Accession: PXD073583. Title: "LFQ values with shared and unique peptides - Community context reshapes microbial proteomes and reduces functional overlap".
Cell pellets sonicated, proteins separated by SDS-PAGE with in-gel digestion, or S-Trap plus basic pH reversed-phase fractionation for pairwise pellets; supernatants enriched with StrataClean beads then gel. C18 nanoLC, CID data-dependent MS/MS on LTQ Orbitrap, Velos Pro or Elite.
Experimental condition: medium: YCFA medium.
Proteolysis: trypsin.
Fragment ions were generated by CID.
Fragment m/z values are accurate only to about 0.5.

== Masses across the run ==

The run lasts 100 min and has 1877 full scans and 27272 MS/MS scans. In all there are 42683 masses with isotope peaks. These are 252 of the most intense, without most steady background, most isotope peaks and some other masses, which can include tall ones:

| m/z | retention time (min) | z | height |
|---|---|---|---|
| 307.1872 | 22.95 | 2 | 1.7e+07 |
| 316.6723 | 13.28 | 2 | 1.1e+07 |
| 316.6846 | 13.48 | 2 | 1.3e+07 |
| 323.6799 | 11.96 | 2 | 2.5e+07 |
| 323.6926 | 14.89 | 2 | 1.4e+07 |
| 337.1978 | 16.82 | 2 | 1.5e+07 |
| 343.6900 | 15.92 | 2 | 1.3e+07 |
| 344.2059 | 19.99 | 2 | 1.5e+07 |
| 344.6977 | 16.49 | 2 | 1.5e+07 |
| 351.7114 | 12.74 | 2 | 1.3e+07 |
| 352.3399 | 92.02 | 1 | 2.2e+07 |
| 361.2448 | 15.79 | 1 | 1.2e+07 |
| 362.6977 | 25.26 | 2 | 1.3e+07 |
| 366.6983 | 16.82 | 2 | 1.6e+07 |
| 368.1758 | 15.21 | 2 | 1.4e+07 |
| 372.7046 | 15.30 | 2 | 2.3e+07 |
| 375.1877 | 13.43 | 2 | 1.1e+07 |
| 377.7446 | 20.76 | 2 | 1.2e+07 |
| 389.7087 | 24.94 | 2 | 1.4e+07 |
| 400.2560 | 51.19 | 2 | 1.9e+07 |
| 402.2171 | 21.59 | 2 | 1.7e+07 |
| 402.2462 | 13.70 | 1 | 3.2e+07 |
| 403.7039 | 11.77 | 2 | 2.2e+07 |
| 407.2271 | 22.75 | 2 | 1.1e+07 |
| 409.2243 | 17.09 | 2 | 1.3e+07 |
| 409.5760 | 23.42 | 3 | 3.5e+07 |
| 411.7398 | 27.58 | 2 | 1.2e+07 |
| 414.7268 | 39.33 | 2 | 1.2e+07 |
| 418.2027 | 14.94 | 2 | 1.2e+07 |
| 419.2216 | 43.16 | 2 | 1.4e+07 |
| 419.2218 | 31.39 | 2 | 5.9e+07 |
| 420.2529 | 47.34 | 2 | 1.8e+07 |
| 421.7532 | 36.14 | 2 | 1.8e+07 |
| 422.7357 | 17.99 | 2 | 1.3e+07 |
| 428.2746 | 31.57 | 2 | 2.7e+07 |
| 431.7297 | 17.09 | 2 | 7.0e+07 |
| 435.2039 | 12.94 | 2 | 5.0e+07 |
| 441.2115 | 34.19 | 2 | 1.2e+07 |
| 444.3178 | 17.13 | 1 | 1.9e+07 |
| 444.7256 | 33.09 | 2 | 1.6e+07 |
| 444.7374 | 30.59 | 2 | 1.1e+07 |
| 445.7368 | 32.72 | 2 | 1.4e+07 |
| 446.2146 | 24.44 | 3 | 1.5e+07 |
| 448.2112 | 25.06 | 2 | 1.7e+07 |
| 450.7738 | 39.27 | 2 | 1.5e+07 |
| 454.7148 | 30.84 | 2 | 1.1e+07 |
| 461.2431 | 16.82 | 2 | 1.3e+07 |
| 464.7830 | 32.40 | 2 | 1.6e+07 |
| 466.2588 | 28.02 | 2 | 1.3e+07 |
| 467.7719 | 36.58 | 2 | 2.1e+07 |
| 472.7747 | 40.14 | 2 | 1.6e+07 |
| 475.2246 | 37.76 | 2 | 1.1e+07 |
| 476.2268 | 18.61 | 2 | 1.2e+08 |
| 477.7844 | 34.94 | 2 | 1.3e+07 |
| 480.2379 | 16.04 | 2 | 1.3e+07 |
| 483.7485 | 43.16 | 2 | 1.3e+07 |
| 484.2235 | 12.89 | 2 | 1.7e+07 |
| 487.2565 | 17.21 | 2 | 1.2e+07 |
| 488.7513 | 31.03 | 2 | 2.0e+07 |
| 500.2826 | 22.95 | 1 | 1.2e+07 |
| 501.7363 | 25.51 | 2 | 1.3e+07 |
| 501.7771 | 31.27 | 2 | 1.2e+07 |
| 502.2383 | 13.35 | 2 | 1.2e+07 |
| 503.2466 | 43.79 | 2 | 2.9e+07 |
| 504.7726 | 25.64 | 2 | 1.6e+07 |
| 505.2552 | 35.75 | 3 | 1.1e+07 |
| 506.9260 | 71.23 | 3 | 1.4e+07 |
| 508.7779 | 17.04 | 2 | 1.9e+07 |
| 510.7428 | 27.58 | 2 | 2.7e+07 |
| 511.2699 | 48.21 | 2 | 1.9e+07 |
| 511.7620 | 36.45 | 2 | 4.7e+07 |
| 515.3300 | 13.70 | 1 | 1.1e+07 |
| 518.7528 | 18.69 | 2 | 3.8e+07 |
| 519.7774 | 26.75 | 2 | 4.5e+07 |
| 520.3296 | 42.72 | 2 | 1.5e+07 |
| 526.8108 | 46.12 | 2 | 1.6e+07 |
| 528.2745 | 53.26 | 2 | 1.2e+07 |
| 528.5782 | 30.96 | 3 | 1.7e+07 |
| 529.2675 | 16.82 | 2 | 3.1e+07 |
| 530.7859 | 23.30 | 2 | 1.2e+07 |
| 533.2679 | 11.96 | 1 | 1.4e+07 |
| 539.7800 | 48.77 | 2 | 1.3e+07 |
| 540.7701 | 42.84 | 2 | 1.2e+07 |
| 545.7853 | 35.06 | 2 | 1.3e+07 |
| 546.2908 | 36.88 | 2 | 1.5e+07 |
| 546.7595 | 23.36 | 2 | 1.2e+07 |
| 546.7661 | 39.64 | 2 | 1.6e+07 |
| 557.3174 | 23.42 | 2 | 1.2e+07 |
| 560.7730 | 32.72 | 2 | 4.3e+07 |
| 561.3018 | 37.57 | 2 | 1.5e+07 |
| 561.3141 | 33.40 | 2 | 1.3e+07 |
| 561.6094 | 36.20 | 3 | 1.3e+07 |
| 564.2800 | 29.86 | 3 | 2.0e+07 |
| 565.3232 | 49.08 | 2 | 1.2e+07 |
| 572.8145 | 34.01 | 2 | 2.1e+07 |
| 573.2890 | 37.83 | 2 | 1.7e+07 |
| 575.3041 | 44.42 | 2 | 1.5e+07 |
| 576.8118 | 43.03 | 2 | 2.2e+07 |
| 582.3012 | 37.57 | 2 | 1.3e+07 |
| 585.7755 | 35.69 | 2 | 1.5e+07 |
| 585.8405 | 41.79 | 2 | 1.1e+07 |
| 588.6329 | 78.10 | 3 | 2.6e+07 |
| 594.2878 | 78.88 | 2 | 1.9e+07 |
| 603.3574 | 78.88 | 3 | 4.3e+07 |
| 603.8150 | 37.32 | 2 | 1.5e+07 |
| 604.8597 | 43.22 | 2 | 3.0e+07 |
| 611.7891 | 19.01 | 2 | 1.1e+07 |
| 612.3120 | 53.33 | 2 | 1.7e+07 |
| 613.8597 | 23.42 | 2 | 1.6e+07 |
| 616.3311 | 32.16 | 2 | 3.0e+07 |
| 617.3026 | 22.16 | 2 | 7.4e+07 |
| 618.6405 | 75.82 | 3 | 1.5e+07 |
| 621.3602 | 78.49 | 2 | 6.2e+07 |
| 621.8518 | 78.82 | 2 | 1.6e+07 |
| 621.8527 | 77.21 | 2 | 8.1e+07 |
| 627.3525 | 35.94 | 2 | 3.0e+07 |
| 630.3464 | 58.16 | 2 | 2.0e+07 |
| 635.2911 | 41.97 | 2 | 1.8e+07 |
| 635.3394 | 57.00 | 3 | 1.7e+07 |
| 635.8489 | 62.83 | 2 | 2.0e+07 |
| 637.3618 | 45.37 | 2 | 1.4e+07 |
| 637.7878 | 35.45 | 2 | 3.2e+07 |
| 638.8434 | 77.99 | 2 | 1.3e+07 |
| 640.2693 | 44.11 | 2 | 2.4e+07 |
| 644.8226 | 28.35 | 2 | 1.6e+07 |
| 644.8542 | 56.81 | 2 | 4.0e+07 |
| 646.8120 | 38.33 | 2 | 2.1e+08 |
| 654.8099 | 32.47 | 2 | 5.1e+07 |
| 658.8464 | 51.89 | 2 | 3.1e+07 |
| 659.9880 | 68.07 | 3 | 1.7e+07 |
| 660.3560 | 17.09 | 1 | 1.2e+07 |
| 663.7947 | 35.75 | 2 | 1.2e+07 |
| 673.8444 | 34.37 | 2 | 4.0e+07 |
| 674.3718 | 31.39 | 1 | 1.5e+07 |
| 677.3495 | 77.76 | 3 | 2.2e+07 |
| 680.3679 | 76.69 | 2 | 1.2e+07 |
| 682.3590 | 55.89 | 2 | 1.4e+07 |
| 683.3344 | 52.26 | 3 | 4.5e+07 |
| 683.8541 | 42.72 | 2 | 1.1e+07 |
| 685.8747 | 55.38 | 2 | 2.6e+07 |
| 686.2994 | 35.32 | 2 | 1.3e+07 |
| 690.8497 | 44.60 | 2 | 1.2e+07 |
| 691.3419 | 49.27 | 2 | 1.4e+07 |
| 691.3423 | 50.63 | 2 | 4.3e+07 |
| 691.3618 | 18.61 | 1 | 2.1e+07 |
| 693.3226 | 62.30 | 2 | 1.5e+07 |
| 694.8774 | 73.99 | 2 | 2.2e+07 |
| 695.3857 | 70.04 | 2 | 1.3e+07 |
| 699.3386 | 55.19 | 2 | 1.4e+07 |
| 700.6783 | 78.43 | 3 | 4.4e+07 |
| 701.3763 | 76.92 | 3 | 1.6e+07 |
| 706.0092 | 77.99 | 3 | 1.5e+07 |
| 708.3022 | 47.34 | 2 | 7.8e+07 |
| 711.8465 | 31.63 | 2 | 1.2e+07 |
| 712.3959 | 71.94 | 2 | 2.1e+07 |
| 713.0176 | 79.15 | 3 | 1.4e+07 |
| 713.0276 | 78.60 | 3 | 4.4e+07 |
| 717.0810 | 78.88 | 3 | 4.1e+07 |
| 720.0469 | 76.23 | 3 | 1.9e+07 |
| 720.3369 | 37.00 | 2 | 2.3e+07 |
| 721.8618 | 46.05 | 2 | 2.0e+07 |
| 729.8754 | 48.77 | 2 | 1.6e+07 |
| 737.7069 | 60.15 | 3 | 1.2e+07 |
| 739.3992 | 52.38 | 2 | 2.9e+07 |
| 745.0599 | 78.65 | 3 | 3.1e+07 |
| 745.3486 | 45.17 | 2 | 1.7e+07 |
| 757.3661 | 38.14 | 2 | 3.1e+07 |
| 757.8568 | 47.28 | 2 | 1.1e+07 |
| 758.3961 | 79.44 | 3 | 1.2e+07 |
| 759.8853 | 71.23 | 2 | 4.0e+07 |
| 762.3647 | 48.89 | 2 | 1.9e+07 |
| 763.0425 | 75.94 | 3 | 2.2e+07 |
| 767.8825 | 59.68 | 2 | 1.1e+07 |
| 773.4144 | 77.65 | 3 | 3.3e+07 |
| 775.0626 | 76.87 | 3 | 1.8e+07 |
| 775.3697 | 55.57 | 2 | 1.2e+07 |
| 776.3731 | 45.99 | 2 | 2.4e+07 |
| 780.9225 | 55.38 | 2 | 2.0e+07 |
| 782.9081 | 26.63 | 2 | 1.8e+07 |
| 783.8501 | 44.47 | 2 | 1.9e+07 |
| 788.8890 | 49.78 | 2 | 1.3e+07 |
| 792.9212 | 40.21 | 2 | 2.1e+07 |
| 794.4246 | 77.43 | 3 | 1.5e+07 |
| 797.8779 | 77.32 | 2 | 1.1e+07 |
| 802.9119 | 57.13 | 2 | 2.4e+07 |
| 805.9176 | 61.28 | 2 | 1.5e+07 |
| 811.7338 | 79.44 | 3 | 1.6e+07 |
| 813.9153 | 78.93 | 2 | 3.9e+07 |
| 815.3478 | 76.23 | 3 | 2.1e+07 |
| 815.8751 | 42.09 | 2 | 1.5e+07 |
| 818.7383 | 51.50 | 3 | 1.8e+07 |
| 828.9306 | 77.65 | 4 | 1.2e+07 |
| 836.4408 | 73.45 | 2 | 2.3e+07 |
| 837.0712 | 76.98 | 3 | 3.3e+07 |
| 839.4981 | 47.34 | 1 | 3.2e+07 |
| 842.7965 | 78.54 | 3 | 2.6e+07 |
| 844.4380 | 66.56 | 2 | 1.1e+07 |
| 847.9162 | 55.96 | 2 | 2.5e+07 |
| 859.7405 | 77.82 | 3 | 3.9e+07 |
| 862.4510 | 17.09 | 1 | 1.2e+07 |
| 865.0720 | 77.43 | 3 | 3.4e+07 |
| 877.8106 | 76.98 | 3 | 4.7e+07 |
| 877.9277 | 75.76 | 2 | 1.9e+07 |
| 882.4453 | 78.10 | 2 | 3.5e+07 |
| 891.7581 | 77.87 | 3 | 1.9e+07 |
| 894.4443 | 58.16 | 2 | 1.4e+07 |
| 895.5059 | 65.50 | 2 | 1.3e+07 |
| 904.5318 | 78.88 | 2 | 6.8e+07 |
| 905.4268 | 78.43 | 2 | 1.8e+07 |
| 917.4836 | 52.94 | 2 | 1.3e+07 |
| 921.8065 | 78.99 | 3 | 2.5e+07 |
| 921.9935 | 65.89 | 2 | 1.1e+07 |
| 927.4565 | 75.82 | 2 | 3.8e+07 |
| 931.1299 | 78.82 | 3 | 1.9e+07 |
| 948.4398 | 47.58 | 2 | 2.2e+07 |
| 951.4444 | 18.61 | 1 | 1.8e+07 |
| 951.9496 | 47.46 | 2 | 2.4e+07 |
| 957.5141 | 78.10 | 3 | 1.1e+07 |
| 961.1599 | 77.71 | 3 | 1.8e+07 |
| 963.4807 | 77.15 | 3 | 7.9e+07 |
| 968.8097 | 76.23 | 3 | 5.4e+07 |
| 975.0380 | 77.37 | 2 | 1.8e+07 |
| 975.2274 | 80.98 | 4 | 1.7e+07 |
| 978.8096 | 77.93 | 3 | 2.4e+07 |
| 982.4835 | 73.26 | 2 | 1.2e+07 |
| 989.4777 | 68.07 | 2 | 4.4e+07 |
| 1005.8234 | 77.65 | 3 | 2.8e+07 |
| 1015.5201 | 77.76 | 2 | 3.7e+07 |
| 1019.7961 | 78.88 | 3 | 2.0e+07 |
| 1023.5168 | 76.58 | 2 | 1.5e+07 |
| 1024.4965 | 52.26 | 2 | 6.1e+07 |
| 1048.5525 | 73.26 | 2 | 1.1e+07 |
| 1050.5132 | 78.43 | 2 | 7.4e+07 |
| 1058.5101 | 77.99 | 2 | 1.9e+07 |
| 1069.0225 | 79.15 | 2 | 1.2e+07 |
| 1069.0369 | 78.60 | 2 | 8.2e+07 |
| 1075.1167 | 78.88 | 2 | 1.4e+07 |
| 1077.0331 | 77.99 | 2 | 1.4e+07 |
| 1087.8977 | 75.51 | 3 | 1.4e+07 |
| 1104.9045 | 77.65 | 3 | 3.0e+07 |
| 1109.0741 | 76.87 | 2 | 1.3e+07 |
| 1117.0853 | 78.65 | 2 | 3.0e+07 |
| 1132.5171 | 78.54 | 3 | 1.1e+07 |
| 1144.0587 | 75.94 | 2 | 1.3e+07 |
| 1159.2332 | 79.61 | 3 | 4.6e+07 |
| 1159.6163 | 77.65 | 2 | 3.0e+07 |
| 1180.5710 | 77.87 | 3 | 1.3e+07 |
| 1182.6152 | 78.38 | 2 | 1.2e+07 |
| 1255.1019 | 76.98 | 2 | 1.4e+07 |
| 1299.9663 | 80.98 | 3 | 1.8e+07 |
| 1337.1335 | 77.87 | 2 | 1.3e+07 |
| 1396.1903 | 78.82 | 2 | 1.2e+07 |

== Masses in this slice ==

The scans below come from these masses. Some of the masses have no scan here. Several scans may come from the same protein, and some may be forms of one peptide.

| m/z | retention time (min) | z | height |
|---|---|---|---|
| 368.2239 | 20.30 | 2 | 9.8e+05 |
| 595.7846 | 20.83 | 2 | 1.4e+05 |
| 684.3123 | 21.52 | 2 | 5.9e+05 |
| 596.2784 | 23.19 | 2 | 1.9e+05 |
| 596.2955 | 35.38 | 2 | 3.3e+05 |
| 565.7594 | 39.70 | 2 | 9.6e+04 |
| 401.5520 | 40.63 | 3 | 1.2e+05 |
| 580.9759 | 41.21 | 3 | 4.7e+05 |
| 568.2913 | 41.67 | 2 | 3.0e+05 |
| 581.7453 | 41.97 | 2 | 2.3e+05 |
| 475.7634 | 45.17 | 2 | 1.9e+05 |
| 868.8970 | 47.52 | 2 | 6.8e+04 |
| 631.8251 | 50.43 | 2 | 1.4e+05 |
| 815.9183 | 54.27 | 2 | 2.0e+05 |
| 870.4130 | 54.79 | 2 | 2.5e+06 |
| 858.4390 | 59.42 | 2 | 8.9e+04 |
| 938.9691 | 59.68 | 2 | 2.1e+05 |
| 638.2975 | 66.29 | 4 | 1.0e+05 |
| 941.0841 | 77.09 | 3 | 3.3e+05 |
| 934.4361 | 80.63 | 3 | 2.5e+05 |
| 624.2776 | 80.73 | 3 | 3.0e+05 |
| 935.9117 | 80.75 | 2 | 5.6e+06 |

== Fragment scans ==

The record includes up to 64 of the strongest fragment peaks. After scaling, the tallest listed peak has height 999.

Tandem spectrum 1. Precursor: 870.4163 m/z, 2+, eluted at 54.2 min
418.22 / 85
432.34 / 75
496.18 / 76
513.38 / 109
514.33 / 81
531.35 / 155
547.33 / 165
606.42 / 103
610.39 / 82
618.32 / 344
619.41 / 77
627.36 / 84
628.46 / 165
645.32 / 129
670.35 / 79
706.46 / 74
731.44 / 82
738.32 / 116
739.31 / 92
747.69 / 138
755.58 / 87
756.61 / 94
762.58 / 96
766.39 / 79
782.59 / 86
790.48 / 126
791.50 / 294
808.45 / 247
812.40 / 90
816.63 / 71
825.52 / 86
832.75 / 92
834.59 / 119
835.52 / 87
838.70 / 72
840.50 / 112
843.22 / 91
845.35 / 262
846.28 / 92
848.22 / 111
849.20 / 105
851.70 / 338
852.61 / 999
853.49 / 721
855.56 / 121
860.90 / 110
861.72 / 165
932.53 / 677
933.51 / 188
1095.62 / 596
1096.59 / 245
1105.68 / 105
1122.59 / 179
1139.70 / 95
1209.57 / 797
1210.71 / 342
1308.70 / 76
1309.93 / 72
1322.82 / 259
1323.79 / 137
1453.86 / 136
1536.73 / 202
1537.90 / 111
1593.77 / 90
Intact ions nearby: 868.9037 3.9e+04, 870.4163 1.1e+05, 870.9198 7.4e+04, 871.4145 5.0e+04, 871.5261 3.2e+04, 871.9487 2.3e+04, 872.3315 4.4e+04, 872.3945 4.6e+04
Candidates:
1. TGQMLNYSNIADEVGK - 0.99
Source protein: AAA+ ATPase domain-containing protein (SAMN02745229_03174, A0A1M6BJW1, Butyrivibrio fibrisolvens)
Interpreted peaks: [(1209.57, "y11"), (932.53, "y9"), (1095.62, "y10"), (618.32, "y6"), (1210.71, "y11 13C"), (791.50, "y14^2+ or b7-17"), (845.35, "y8"), (1322.82, "y12"), (808.45, "b7"), (1096.59, "y10 13C"), (1536.73, "b14"), (933.51, "y9 13C"), (1122.59, "b10"), (628.46, "b6-17"), (547.33, "y5"), (861.72, "p-18^2+"), (531.35, "b5"), (1323.79, "y12 13C"), (1453.86, "y13"), (645.32, "b6"), (790.48, "b7-18"), (1537.90, "b14 13C"), (513.38, "b5-18"), (846.28, "y8 13C"), (1593.77, "b15"), (782.59, "y14-18^2+"), (418.22, "b4"), (627.36, "b6-18"), (731.44, "y7"), (619.41, "y6 13C"), (1308.70, "b12"), (432.34, "y4")]

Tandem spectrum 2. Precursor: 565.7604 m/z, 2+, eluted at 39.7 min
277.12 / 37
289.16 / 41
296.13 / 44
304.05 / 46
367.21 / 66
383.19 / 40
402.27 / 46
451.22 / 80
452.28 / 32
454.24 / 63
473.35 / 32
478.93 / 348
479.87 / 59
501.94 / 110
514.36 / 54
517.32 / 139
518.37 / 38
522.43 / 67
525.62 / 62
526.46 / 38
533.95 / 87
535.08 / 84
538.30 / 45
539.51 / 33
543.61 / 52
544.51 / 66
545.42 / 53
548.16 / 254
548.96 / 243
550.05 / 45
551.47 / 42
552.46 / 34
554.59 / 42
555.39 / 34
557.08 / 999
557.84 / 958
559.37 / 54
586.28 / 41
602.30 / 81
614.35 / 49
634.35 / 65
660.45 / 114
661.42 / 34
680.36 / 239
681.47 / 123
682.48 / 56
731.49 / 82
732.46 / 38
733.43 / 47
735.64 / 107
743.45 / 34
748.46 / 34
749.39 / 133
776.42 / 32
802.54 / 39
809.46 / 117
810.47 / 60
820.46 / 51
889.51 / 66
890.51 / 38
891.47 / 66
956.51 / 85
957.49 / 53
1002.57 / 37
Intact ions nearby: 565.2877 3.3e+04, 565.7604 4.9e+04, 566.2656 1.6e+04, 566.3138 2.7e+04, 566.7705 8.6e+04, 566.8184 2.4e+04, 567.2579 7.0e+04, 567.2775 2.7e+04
Candidates:
1. SSFEYDINR - 0.99
Source protein: Glycosidase (SAMN02745229_01929, A0A1M5Z2S8, Butyrivibrio fibrisolvens)
Interpreted peaks: [(557.08, "p-18^2+"), (478.93, "y7^2+"), (680.36, "y5"), (517.32, "y4"), (681.47, "y5 13C"), (809.46, "y6"), (956.51, "y7"), (451.22, "b4"), (810.47, "y6 13C"), (957.49, "y7 13C"), (614.35, "b5"), (402.27, "y3"), (586.28, "a5"), (289.16, "y2"), (518.37, "y4 13C"), (452.28, "b4 13C")]

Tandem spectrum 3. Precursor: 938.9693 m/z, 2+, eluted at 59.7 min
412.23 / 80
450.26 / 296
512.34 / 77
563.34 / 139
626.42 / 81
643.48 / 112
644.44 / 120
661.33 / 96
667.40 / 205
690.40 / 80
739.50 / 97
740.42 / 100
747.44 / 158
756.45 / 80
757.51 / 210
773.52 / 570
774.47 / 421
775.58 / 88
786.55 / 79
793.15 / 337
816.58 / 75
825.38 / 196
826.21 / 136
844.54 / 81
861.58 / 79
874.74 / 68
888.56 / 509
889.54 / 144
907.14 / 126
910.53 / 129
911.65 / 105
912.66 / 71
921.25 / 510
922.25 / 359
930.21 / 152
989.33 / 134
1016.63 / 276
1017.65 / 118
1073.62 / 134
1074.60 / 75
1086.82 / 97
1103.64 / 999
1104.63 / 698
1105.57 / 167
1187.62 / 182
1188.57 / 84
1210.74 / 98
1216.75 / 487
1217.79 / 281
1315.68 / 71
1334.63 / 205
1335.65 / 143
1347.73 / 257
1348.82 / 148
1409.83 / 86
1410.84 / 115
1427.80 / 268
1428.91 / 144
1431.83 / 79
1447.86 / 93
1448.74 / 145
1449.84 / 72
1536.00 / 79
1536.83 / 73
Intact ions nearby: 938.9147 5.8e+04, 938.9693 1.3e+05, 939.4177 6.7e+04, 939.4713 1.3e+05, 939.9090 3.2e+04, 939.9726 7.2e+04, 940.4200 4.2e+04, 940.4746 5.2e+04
Candidates:
1. NINSTMLSQDPLLSDTK - 0.99
Source protein: Glycogen operon protein (SAMN02745229_01071, A0A1M5WLV9, Butyrivibrio fibrisolvens)
Interpreted peaks: [(1103.64, "y10"), (773.52, "y7"), (888.56, "y8"), (1216.75, "y11"), (450.26, "y4"), (1217.79, "y11 13C"), (1016.63, "y9"), (1427.80, "b13"), (1347.73, "y12"), (757.51, "b7-17"), (825.38, "y15^2+"), (930.21, "p-18^2+"), (1348.82, "y12 13C"), (1448.74, "y13"), (889.54, "y8 13C"), (1428.91, "b13 13C"), (563.34, "y5"), (644.44, "b6-17"), (1017.65, "y9 13C"), (1410.84, "b13-17"), (643.48, "b6-18"), (661.33, "b6"), (1409.83, "b13-18"), (844.54, "b8-17"), (412.23, "b4-17"), (756.45, "b7-18 or y7-17"), (1536.00, "y14"), (861.58, "b8"), (1431.83, "y13-17"), (512.34, "b5-18"), (816.58, "y15-18^2+"), (1536.83, "y14 13C"), (1449.84, "y13 13C")]

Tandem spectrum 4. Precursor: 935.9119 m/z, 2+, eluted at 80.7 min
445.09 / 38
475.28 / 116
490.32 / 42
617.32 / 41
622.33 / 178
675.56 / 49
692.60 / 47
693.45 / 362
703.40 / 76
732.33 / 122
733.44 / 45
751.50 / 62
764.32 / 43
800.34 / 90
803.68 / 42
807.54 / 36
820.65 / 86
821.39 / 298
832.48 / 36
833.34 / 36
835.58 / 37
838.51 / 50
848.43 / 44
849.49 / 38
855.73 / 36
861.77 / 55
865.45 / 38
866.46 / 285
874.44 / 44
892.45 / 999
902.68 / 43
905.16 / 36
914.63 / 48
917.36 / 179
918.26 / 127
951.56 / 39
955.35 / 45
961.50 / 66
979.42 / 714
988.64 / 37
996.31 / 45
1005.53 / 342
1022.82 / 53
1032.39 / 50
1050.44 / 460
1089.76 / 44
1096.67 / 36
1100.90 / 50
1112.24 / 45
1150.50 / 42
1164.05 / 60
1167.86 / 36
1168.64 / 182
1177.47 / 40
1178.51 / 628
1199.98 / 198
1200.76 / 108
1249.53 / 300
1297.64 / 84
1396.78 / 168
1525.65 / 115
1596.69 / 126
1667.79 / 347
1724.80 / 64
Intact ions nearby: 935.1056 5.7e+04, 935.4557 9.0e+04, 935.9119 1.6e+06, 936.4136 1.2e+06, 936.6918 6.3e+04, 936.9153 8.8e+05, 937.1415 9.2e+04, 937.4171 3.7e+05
Candidates:
1. EEWEEYIAQAFEAAGQ - 0.99
Source protein: AhpC/TSA family protein (SAMN02745229_03741, A0A1M6EJ78, Butyrivibrio fibrisolvens)
Interpreted peaks: [(892.45, "y9"), (979.42, "b7"), (1178.51, "b9"), (1050.44, "b8"), (693.45, "y7"), (1667.79, "b14"), (1005.53, "y10"), (1249.53, "b10"), (821.39, "y8"), (866.46, "b6"), (1168.64, "y11"), (622.33, "y6"), (1396.78, "b11"), (1596.69, "b13"), (475.28, "y5"), (1525.65, "b12"), (1297.64, "y12"), (703.40, "b5"), (961.50, "b7-18"), (1032.39, "b8-18"), (848.43, "b6-18"), (874.44, "y9-18"), (951.56, "a7"), (445.09, "b3")]

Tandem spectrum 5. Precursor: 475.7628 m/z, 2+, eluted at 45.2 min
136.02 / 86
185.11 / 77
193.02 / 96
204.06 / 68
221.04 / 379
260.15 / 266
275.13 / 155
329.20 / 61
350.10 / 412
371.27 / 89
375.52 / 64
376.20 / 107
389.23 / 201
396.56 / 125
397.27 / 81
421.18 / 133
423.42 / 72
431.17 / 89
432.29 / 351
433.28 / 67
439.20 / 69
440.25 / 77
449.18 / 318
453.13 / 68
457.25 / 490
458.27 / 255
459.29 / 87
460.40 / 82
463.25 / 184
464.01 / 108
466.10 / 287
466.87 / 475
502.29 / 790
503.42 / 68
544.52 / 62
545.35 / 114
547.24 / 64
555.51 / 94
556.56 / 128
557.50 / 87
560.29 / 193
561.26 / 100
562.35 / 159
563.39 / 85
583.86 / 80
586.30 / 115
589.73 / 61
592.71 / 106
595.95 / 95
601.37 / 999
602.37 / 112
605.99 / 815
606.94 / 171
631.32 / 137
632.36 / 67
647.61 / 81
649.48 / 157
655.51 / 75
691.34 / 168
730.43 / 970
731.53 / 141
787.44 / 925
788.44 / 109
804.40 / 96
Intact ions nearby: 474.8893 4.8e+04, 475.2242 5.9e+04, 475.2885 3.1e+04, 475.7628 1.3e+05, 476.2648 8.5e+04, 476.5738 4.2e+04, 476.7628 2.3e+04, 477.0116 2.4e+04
Candidates:
1. YGEVLELK - 0.99
Source protein: DNA phosphorothioation-dependent restriction protein DptG (SAMN02745229_01659, A0A1M5YPI6, Butyrivibrio fibrisolvens)
Interpreted peaks: [(601.37, "y5"), (730.43, "y6"), (787.44, "y7"), (502.29, "y4"), (466.87, "p-18^2+"), (350.10, "b3"), (221.04, "b2"), (449.18, "b4"), (260.15, "y2"), (389.23, "y3"), (691.34, "b6"), (562.35, "b5"), (731.53, "y6 13C"), (421.18, "a4"), (602.37, "y5 13C"), (788.44, "y7 13C"), (193.02, "a2"), (804.40, "b7"), (431.17, "b4-18"), (204.06, "b2-17"), (503.42, "y4 13C")]

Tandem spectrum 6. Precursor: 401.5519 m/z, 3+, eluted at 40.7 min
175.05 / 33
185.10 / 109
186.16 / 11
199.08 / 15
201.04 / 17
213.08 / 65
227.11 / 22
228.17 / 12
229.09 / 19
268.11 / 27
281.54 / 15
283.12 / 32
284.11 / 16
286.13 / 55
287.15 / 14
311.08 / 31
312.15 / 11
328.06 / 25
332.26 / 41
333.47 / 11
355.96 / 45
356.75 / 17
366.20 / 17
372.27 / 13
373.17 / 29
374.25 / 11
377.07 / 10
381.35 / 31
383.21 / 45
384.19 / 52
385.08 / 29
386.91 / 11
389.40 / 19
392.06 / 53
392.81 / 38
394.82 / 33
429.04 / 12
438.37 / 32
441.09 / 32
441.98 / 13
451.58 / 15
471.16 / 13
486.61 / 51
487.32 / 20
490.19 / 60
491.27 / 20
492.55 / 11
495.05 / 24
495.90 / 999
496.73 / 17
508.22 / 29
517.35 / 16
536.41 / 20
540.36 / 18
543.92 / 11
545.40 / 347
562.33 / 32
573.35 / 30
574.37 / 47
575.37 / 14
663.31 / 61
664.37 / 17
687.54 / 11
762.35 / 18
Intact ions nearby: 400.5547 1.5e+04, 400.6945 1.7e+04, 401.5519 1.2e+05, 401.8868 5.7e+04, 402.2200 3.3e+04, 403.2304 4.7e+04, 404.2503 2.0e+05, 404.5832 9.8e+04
Candidates:
1. LVDLVTYDHK - 0.99
Source protein: Glycogen operon protein (SAMN02745229_01071, A0A1M5WLV9, Butyrivibrio fibrisolvens)
Interpreted peaks: [(495.90, "y8^2+"), (545.40, "y9^2+"), (185.10, "a2"), (213.08, "b2"), (663.31, "y5"), (332.26, "y5^2+"), (438.37, "y7^2+"), (562.33, "y4"), (328.06, "b3"), (664.37, "y5 13C")]

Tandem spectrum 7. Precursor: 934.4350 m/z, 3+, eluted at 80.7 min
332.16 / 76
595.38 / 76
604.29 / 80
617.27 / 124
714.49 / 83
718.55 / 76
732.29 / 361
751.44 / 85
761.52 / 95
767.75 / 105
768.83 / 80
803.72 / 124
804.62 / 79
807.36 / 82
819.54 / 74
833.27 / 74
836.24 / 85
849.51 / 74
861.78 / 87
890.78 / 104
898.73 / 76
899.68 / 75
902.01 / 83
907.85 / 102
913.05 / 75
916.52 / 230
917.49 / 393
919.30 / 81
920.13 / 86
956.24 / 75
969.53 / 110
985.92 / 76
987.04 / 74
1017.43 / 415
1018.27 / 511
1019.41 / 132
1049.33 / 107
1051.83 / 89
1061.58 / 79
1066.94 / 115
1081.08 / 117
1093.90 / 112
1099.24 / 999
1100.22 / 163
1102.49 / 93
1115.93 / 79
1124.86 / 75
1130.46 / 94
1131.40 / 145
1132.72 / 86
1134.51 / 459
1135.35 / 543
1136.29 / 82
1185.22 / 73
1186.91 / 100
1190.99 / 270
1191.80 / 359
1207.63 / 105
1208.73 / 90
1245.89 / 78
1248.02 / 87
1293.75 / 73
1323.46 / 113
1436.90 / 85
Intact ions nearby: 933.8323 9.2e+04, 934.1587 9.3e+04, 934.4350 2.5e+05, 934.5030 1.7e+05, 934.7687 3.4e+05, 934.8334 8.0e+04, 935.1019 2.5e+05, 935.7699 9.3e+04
Candidates: unknown

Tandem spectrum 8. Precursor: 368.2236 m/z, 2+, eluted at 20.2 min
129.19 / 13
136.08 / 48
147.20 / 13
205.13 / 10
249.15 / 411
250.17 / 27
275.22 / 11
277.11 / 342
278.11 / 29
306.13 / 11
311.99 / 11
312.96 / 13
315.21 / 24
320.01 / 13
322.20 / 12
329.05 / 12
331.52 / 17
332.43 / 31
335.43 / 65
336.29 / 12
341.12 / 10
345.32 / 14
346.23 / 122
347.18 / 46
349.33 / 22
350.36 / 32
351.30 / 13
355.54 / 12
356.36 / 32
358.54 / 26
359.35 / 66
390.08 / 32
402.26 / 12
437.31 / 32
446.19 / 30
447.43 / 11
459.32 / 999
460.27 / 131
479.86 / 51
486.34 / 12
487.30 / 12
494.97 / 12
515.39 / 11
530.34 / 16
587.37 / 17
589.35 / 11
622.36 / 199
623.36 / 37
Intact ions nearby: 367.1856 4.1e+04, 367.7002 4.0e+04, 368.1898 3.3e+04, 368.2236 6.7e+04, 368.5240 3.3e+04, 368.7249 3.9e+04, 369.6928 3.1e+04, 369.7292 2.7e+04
Candidates: no reliable match

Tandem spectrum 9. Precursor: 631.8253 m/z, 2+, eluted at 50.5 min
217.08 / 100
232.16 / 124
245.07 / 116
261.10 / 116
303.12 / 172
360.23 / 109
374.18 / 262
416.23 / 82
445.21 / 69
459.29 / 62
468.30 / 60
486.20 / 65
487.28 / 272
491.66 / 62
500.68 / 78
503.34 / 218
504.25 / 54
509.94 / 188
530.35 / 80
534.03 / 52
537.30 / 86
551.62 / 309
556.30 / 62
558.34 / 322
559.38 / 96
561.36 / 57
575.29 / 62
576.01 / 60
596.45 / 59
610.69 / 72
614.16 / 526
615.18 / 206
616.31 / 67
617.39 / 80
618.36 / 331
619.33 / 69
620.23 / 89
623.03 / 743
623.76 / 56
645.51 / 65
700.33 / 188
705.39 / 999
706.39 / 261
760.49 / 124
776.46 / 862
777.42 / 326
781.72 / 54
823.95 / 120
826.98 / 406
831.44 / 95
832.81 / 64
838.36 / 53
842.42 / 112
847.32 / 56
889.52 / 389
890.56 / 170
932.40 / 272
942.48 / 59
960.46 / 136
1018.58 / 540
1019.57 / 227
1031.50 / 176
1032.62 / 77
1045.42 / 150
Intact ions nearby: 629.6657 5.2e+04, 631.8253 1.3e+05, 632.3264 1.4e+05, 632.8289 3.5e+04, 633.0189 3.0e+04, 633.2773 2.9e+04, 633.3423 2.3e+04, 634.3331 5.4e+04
Candidates:
1. LMELASDSLAGR - 0.99
Source protein: AAA+ ATPase domain-containing protein (SAMN02745229_03174, A0A1M6BJW1, Butyrivibrio fibrisolvens)
Interpreted peaks: [(705.39, "y7"), (776.46, "y8"), (623.03, "p-18^2+"), (1018.58, "y10"), (889.52, "y9"), (618.36, "y6"), (777.42, "y8 13C"), (558.34, "b5"), (487.28, "b4"), (374.18, "b3"), (706.39, "y7 13C"), (1019.57, "y10 13C"), (503.34, "y5"), (509.94, "y10^2+"), (1031.50, "b10"), (303.12, "y3"), (890.56, "y9 13C"), (960.46, "b9"), (760.49, "b7"), (232.16, "y2"), (245.07, "b2"), (217.08, "a2"), (559.38, "b5 13C"), (416.23, "y4"), (530.35, "a5"), (617.39, "a6"), (1032.62, "b10 13C"), (445.21, "y9^2+"), (619.33, "y6 13C"), (645.51, "b6"), (459.29, "a4"), (575.29, "y11^2+"), (942.48, "b9-18"), (847.32, "b8"), (504.25, "y5 13C")]

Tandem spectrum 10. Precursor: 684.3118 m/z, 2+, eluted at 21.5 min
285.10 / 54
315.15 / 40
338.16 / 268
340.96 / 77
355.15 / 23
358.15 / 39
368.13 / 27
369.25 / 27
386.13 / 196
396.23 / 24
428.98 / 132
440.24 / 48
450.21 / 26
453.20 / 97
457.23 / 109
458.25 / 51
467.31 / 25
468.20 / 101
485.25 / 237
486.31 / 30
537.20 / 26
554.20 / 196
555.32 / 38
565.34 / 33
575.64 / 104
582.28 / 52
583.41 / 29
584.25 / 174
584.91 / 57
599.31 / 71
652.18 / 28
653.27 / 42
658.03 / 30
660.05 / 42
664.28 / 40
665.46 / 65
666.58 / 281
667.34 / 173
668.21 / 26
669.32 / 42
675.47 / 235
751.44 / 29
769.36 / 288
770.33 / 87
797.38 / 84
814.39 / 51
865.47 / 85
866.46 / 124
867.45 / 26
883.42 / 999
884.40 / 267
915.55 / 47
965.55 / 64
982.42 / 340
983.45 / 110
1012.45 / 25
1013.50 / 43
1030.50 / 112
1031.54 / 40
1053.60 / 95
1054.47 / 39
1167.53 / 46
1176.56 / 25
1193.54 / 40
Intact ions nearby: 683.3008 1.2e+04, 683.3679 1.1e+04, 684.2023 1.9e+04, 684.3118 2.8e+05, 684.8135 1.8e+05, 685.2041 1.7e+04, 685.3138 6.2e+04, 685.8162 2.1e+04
Candidates:
1. AENAVNSQTDYR - 0.99
Source protein: Single-stranded-DNA-specific exonuclease RecJ (SAMN02745229_03804, A0A1M6EX96, Butyrivibrio fibrisolvens)
Interpreted peaks: [(883.42, "y7"), (982.42, "y8"), (769.36, "y6"), (338.16, "y2"), (884.40, "y7 13C"), (485.25, "b5"), (675.47, "p-18^2+"), (554.20, "y4"), (386.13, "b4"), (584.25, "y10^2+"), (866.46, "y7-17"), (1030.50, "b10"), (983.45, "y8 13C"), (457.23, "a5"), (468.20, "b5-17"), (453.20, "y3"), (1053.60, "y9"), (770.33, "y6 13C"), (865.47, "y7-18"), (797.38, "b8-17"), (599.31, "b6"), (582.28, "b6-17"), (814.39, "b8"), (915.55, "b9"), (1167.53, "y10"), (1013.50, "b10-17"), (669.32, "b7-17"), (315.15, "b3"), (1031.54, "b10 13C"), (1193.54, "b11"), (664.28, "y5-18"), (358.15, "a4"), (1054.47, "y9 13C"), (555.32, "y4 13C"), (486.31, "b5 13C"), (751.44, "y6-18"), (368.13, "b4-18"), (867.45, "y7-17 13C"), (537.20, "y4-17"), (1176.56, "b11-17"), (467.31, "b5-18"), (1012.45, "b10-18")]

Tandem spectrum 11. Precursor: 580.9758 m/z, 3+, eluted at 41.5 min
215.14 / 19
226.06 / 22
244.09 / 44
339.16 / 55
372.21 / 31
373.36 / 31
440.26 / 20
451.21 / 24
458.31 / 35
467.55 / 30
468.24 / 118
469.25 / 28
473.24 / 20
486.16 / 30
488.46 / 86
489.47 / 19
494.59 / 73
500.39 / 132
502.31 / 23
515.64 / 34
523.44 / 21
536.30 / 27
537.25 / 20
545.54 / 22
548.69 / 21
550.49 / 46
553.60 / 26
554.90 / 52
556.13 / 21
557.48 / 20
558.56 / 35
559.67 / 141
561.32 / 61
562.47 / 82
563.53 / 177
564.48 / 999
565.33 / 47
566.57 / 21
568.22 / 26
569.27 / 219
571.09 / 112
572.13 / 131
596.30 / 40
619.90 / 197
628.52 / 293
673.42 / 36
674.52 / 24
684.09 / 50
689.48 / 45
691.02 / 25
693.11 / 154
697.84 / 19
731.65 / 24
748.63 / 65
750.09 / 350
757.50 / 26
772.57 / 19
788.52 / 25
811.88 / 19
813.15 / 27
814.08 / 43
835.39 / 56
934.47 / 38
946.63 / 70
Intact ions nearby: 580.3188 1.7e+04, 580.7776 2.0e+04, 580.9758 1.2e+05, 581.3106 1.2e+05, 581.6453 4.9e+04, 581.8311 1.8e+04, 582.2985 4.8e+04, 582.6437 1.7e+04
Candidates: not identified

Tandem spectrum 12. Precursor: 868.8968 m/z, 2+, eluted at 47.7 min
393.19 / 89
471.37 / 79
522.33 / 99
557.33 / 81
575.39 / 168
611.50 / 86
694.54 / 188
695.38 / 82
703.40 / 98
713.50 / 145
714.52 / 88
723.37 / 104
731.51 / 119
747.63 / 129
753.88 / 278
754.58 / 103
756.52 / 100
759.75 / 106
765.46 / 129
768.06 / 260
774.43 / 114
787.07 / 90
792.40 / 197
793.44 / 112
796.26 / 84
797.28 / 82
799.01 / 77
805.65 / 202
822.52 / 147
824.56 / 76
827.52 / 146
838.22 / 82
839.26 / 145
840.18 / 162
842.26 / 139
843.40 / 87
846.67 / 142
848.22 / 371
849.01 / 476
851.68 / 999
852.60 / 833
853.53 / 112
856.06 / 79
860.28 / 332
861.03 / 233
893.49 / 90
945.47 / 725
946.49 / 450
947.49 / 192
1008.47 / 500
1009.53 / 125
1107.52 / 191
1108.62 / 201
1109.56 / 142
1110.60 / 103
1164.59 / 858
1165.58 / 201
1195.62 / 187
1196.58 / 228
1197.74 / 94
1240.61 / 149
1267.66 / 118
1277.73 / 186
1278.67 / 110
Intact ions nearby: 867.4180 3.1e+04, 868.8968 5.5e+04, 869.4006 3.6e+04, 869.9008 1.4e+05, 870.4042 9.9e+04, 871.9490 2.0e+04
Candidates:
1. IEDLASYPEEDVDNK - 0.85
Source protein: Uncharacterized protein YPO0396 (SAMN02745229_04020, A0A1M6G3Y7, Butyrivibrio fibrisolvens)
Interpreted peaks: [(945.47, "y8"), (946.49, "y8 13C"), (848.22, "y7"), (860.28, "p-18^2+"), (1108.62, "y9"), (792.40, "b7"), (1195.62, "y10"), (1109.56, "y9 13C"), (774.43, "b7-18"), (793.44, "b7 13C"), (471.37, "b4")]

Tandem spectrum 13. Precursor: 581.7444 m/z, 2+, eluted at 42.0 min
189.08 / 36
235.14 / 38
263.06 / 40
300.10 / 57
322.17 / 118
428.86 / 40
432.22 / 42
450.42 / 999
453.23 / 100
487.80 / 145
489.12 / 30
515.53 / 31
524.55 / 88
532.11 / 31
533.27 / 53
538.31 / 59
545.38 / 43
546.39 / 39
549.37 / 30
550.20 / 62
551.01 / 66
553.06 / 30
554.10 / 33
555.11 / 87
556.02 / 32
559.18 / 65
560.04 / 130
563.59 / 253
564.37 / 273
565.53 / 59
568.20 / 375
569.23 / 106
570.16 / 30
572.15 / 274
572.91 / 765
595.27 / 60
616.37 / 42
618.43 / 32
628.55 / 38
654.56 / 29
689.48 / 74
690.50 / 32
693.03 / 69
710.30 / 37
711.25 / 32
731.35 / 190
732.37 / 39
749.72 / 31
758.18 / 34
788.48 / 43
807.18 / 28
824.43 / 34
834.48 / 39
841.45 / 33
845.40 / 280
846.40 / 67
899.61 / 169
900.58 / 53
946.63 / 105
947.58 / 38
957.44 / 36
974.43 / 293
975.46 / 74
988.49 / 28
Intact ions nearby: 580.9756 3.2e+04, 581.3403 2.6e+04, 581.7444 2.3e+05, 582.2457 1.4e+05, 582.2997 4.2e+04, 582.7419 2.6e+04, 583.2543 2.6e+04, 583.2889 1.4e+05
Candidates:
1. STENYDMFR - 0.99
Source protein: Single-stranded-DNA-specific exonuclease RecJ (SAMN02745229_03804, A0A1M6EX96, Butyrivibrio fibrisolvens)
Interpreted peaks: [(572.91, "p-18^2+"), (568.20, "y4"), (974.43, "y7"), (845.40, "y6"), (731.35, "y5"), (487.80, "y7^2+"), (322.17, "y2"), (569.23, "y4 13C"), (453.23, "y3"), (975.46, "y7 13C"), (846.40, "y6 13C"), (550.20, "y4-18"), (595.27, "b5"), (300.10, "b3-18"), (432.22, "b4"), (732.37, "y5 13C"), (710.30, "b6"), (189.08, "b2"), (957.44, "y7-17"), (841.45, "b7"), (988.49, "b8")]

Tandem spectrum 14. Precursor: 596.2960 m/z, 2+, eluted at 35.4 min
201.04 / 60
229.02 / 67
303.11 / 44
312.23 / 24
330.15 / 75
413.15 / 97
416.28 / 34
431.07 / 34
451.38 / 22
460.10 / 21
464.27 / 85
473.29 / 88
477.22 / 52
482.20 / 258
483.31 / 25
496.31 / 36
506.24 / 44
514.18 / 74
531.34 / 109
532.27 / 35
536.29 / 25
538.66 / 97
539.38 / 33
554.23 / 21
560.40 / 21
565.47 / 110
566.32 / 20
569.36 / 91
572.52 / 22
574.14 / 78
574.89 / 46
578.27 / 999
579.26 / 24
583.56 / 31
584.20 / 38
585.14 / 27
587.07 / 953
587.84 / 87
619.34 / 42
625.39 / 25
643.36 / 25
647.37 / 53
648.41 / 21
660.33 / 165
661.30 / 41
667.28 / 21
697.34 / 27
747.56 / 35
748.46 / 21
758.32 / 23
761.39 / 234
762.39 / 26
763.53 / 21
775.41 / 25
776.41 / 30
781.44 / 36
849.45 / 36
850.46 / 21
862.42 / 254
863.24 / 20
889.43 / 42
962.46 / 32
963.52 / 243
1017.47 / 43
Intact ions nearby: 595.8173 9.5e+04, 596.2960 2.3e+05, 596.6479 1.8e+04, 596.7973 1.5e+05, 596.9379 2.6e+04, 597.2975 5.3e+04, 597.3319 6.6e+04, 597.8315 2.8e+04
Candidates:
1. DLTTTEDIQR - 0.99
Source protein: Single-stranded-DNA-specific exonuclease RecJ (SAMN02745229_03804, A0A1M6EX96, Butyrivibrio fibrisolvens)
Interpreted peaks: [(587.07, "p-18^2+"), (482.20, "y8^2+"), (862.42, "y7"), (963.52, "y8"), (761.39, "y6"), (660.33, "y5"), (531.34, "y4"), (538.66, "y9^2+"), (413.15, "b4-18"), (473.29, "y8-18^2+"), (330.15, "b3"), (229.02, "b2"), (201.04, "a2"), (303.11, "y2"), (1017.47, "b9"), (889.43, "b8"), (661.30, "b6"), (532.27, "b5"), (416.28, "y3"), (776.41, "b7"), (762.39, "y6 13C"), (312.23, "b3-18"), (758.32, "b7-18"), (863.24, "y7 13C")]

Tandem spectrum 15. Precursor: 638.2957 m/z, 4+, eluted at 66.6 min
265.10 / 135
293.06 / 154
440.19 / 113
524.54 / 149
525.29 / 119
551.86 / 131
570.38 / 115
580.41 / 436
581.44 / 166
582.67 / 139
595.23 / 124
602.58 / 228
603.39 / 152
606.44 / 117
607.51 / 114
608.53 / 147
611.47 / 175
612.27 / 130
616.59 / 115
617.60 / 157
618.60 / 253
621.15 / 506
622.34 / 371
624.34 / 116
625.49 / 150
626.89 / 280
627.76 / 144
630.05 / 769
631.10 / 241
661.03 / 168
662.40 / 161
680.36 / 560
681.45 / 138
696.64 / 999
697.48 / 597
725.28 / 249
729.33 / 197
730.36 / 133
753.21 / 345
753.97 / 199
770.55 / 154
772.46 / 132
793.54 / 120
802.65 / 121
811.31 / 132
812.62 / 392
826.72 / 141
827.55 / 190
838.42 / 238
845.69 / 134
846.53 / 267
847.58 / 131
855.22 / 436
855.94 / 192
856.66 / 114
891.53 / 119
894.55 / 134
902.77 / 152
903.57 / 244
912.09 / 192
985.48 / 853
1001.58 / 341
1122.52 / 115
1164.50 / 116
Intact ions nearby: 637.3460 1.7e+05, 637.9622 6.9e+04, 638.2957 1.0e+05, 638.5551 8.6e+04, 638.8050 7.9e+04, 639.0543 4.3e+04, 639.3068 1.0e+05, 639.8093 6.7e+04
Candidates: unidentified

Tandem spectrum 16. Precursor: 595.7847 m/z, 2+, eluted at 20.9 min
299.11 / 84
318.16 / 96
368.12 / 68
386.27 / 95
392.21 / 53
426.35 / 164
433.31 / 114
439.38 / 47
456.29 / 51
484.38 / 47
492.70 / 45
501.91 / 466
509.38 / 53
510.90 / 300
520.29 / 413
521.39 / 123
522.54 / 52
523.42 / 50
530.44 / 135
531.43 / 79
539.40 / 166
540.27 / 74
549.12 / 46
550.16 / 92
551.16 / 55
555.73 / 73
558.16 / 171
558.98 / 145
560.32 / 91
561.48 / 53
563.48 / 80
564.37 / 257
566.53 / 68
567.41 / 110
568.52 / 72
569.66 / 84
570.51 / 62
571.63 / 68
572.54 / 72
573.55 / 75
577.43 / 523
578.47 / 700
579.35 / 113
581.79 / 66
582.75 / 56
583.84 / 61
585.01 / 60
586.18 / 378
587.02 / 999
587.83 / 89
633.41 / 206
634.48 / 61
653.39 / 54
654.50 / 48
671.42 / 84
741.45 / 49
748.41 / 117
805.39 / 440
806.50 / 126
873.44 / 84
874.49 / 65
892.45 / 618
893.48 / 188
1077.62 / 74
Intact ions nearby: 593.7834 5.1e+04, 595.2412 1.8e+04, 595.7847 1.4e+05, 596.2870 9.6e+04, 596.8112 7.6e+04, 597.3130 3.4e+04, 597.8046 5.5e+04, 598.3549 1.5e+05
Candidates:
1. LGQSGDISDNGK - 0.99
Source protein: SPFH domain / Band 7 family protein (SAMN02745229_00027, A0A1M5PLI6, Butyrivibrio fibrisolvens)
Interpreted peaks: [(587.02, "p-18^2+"), (892.45, "y9"), (501.91, "y10-18^2+"), (805.39, "y8"), (520.29, "y5"), (510.90, "y10^2+"), (633.41, "y6"), (893.48, "y9 13C"), (558.16, "b6"), (539.40, "y11^2+"), (426.35, "b5-17"), (806.50, "y8 13C"), (521.39, "y5 13C"), (748.41, "y7"), (433.31, "y4"), (318.16, "y3"), (386.27, "b4"), (299.11, "b3"), (873.44, "b9"), (671.42, "b7"), (1077.62, "y11"), (634.48, "y6 13C"), (653.39, "b7-18"), (741.45, "b8-17")]

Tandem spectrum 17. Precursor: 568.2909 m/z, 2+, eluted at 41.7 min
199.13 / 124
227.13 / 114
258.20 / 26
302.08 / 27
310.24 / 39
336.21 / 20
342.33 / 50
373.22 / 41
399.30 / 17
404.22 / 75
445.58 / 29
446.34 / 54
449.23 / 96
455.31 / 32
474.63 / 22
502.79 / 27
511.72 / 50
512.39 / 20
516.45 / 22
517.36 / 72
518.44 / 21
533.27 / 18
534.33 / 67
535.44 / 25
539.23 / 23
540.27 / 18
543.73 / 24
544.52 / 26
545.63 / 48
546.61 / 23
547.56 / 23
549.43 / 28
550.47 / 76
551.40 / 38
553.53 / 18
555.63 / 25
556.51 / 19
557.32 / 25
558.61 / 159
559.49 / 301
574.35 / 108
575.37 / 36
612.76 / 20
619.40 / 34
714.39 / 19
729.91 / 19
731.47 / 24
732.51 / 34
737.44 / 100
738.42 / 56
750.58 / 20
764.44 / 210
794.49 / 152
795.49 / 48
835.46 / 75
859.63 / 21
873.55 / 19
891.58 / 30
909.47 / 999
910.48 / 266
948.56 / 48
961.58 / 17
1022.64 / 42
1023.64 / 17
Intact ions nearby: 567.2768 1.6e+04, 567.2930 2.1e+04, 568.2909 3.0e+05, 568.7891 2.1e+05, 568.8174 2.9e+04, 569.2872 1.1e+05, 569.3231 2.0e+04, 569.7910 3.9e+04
Candidates:
1. IIDGYGLNDR - 0.99
Source protein: Single-stranded-DNA-specific exonuclease RecJ (SAMN02745229_03804, A0A1M6EX96, Butyrivibrio fibrisolvens)
Interpreted peaks: [(909.47, "y8"), (559.49, "p-18^2+"), (910.48, "y8 13C"), (794.49, "y7"), (199.13, "a2"), (227.13, "b2"), (574.35, "y5"), (737.44, "y6"), (404.22, "y3"), (517.36, "y4"), (534.33, "a5"), (738.42, "y6 13C"), (342.33, "b3"), (795.49, "y7 13C"), (1022.64, "y9"), (575.37, "y5 13C"), (619.40, "b6"), (732.51, "b7"), (455.31, "y8^2+"), (557.32, "y5-17"), (518.44, "y4 13C"), (399.30, "b4"), (1023.64, "y9 13C"), (961.58, "b9")]

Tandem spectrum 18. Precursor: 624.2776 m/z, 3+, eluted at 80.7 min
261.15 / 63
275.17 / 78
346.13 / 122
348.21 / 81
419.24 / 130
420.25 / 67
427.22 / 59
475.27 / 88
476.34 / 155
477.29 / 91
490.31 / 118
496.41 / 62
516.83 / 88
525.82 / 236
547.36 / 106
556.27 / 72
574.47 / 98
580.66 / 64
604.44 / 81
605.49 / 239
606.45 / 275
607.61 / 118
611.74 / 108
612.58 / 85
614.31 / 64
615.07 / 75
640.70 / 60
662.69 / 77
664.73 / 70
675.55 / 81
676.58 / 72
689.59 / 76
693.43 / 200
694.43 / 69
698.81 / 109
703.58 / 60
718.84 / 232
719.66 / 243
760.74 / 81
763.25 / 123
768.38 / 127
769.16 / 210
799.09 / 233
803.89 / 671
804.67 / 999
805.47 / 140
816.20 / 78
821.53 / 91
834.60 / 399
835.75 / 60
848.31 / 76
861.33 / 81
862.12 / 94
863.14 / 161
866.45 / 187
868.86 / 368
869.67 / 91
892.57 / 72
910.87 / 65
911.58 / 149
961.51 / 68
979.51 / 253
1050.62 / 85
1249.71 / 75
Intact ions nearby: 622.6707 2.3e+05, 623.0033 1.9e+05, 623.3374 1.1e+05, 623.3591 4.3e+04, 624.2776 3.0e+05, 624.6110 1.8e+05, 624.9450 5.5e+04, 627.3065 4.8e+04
The same neutral mass as scan 4, at another charge and at about the same time. Shared peaks include that scan's b6, b7, b8, b10, y5, y7, y8 and y9.
Candidates:
1. EEWEEYIAQAFEAAGQ - 0.99
Source protein: AhpC/TSA family protein (SAMN02745229_03741, A0A1M6EJ78, Butyrivibrio fibrisolvens)
Interpreted peaks: [(834.60, "b14^2+"), (979.51, "b7"), (525.82, "b8^2+"), (799.09, "b13^2+"), (693.43, "y7"), (866.45, "b6"), (863.14, "b15^2+"), (346.13, "y4"), (698.81, "b11^2+"), (574.47, "b4"), (821.53, "y8"), (475.27, "y5"), (516.83, "b8-18^2+"), (1050.62, "b8"), (604.44, "y6-18"), (275.17, "y3"), (848.31, "b6-18"), (1249.71, "b10"), (556.27, "b4-18"), (892.57, "y9"), (694.43, "y7 13C"), (961.51, "b7-18"), (703.58, "b5"), (427.22, "b3-18")]

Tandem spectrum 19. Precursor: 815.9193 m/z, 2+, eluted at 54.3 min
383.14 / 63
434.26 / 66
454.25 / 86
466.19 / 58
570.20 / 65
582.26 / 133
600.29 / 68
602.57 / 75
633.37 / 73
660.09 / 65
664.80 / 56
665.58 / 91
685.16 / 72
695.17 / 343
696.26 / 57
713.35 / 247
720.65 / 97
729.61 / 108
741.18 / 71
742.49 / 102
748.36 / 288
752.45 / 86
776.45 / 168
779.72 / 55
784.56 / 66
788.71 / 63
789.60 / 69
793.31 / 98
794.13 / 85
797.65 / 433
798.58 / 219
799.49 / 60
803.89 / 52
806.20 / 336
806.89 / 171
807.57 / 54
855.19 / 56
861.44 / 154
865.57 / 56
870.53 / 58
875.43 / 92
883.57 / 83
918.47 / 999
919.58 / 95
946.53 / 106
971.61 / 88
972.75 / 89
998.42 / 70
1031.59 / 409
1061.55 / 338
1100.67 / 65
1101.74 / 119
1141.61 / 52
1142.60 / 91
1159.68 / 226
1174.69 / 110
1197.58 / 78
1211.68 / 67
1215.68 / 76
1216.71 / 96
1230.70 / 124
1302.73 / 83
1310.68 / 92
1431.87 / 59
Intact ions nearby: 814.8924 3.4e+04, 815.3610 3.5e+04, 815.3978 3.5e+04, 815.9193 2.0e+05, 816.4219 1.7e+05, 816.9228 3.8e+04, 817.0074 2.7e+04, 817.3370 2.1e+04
Candidates:
1. AQEQIDAVNEVLSSK - 0.90
Source protein: Uncharacterized protein YPO0396 (SAMN02745229_04020, A0A1M6G3Y7, Butyrivibrio fibrisolvens)
Interpreted peaks: [(1061.55, "y10"), (806.89, "p-18^2+"), (776.45, "y7"), (1174.69, "y11"), (946.53, "y9"), (875.43, "y8"), (1310.68, "b12"), (1302.73, "y12"), (1197.58, "b11"), (434.26, "y4"), (570.20, "b5"), (1431.87, "y13")]

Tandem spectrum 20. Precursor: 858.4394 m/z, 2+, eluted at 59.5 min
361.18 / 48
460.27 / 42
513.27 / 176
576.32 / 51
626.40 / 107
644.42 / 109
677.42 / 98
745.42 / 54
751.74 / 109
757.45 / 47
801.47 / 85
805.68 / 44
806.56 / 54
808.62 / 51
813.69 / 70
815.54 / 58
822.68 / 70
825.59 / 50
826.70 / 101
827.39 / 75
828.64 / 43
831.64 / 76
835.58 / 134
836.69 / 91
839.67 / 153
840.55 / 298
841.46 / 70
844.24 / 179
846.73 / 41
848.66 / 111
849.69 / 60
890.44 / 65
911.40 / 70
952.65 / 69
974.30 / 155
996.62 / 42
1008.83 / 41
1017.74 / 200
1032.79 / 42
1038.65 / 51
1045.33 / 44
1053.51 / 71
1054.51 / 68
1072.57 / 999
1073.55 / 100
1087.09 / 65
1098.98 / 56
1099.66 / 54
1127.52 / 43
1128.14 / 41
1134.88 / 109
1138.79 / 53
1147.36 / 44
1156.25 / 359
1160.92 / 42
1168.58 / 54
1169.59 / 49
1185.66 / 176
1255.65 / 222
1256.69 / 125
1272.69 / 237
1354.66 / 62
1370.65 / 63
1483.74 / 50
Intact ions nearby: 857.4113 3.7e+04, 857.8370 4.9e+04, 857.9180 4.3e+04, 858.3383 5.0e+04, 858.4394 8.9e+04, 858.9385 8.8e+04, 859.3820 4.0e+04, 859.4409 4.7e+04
Candidates:
1. MAAGLSLPTENVDELR - 0.90
Source protein: Single-stranded-DNA-specific exonuclease RecJ (SAMN02745229_03804, A0A1M6EX96, Butyrivibrio fibrisolvens)
Interpreted peaks: [(1072.57, "y9"), (1272.69, "y11"), (1255.65, "y11-17"), (1185.66, "y10"), (513.27, "b6-18"), (1256.69, "y11-17 13C"), (644.42, "b7"), (626.40, "b7-18"), (1073.55, "y9 13C"), (1168.58, "y10-17"), (745.42, "y6"), (1169.59, "y10-17 13C"), (757.45, "y14^2+")]

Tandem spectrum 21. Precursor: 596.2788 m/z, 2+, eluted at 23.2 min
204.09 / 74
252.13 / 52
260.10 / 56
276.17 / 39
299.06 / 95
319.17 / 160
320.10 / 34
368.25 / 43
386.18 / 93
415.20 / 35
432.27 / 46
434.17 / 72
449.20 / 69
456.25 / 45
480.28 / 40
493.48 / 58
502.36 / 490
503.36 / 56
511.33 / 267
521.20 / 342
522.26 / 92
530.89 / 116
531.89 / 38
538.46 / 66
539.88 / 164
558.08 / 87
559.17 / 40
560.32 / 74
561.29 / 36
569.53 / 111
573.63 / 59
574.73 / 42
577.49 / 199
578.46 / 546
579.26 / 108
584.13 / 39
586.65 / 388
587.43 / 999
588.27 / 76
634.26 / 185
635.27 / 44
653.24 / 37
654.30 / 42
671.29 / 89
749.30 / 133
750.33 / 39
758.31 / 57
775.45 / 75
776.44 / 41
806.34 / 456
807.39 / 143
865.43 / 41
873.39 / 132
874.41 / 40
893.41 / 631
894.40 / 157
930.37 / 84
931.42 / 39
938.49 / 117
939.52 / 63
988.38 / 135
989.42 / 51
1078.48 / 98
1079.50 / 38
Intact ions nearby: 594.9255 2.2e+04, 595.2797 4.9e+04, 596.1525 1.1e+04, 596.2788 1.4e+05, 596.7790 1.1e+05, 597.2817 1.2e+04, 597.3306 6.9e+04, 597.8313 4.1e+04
Compared with scan 16, this peptide measures about 0.99 Da heavier. Recurring here: that scan's b3, b4, b7, b9, y10^2+ and y11^2+.
Candidates:
1. LGQSGDISDN(+0.98)GK - 0.99
Source protein: SPFH domain / Band 7 family protein (SAMN02745229_00027, A0A1M5PLI6, Butyrivibrio fibrisolvens)
Interpreted peaks: [(587.43, "p-18^2+"), (893.41, "y9"), (502.36, "y10-18^2+"), (806.34, "y8"), (521.20, "y5"), (511.33, "y10^2+"), (634.26, "y6"), (539.88, "y11^2+"), (319.17, "y3"), (894.40, "y9 13C"), (807.39, "y8 13C"), (988.38, "b10"), (749.30, "y7"), (873.39, "b9"), (530.89, "y11-18^2+"), (1078.48, "y11"), (299.06, "b3"), (386.18, "b4"), (522.26, "y5 13C"), (671.29, "b7"), (204.09, "y2"), (434.17, "y4"), (758.31, "b8"), (989.42, "b10 13C"), (635.27, "y6 13C"), (368.25, "b4-18"), (654.30, "b7-17"), (874.41, "b9 13C"), (750.33, "y7 13C"), (1079.50, "y11 13C"), (653.24, "b7-18"), (415.20, "a5")]

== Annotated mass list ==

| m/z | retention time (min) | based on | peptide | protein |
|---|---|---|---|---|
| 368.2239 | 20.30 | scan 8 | unlabelled | - |
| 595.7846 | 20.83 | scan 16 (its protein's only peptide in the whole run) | LGQSGDISDNGK | SPFH domain / Band 7 family protein (A0A1M5PLI6) (rests on one peptide) |
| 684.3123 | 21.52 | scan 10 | AENAVNSQTDYR | Single-stranded-DNA-specific exonuclease RecJ (A0A1M6EX96) |
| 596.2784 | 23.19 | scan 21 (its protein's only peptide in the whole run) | LGQSGDISDN(+0.98)GK | SPFH domain / Band 7 family protein (A0A1M5PLI6) (rests on one peptide) |
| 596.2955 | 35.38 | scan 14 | DLTTTEDIQR | Single-stranded-DNA-specific exonuclease RecJ (A0A1M6EX96) |
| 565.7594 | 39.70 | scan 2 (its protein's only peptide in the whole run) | SSFEYDINR | Glycosidase (A0A1M5Z2S8) (rests on one peptide) |
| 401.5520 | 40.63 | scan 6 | LVDLVTYDHK | Glycogen operon protein (A0A1M5WLV9) |
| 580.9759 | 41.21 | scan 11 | unlabelled | - |
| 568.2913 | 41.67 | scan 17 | IIDGYGLNDR | Single-stranded-DNA-specific exonuclease RecJ (A0A1M6EX96) |
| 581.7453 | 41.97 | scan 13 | STENYDMFR | Single-stranded-DNA-specific exonuclease RecJ (A0A1M6EX96) |
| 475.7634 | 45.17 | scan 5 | YGEVLELK | DNA phosphorothioation-dependent restriction protein DptG (A0A1M5YPI6) |
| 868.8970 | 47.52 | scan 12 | IEDLASYPEEDVDNK | Uncharacterized protein YPO0396 (A0A1M6G3Y7) |
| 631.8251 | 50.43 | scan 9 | LMELASDSLAGR | AAA+ ATPase domain-containing protein (A0A1M6BJW1) |
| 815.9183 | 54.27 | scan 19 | AQEQIDAVNEVLSSK | Uncharacterized protein YPO0396 (A0A1M6G3Y7) |
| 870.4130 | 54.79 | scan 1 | TGQMLNYSNIADEVGK | AAA+ ATPase domain-containing protein (A0A1M6BJW1) |
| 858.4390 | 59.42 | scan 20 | MAAGLSLPTENVDELR | Single-stranded-DNA-specific exonuclease RecJ (A0A1M6EX96) |
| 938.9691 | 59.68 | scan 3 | NINSTMLSQDPLLSDTK | Glycogen operon protein (A0A1M5WLV9) |
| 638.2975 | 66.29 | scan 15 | unlabelled | - |
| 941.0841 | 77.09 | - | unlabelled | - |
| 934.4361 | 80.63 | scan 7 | unlabelled | - |
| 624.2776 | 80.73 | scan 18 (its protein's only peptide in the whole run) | EEWEEYIAQAFEAAGQ | AhpC/TSA family protein (A0A1M6EJ78) (rests on one peptide) |
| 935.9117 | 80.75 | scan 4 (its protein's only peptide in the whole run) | EEWEEYIAQAFEAAGQ | AhpC/TSA family protein (A0A1M6EJ78) (rests on one peptide) |

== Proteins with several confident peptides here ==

- Scans 1 and 9: 2 peptides of AAA+ ATPase domain-containing protein (SAMN02745229_03174, A0A1M6BJW1, Butyrivibrio fibrisolvens). These scans cover residues 110-121 and 222-237 of its 419 residues.
- Scans 3 and 6: 2 peptides of Glycogen operon protein (SAMN02745229_01071, A0A1M5WLV9, Butyrivibrio fibrisolvens). These scans cover residues 311-327 and 401-410 of its 666 residues.
- Scans 10, 13, 14, 17 and 20: 5 peptides of Single-stranded-DNA-specific exonuclease RecJ (SAMN02745229_03804, A0A1M6EX96, Butyrivibrio fibrisolvens). These scans cover residues 34-43, 108-119, 124-133, 419-427 and 444-459 of its 606 residues.
- Scans 12 and 19: 2 peptides of Uncharacterized protein YPO0396 (SAMN02745229_04020, A0A1M6G3Y7, Butyrivibrio fibrisolvens). These scans cover residues 402-416 and 884-898 of its 1122 residues.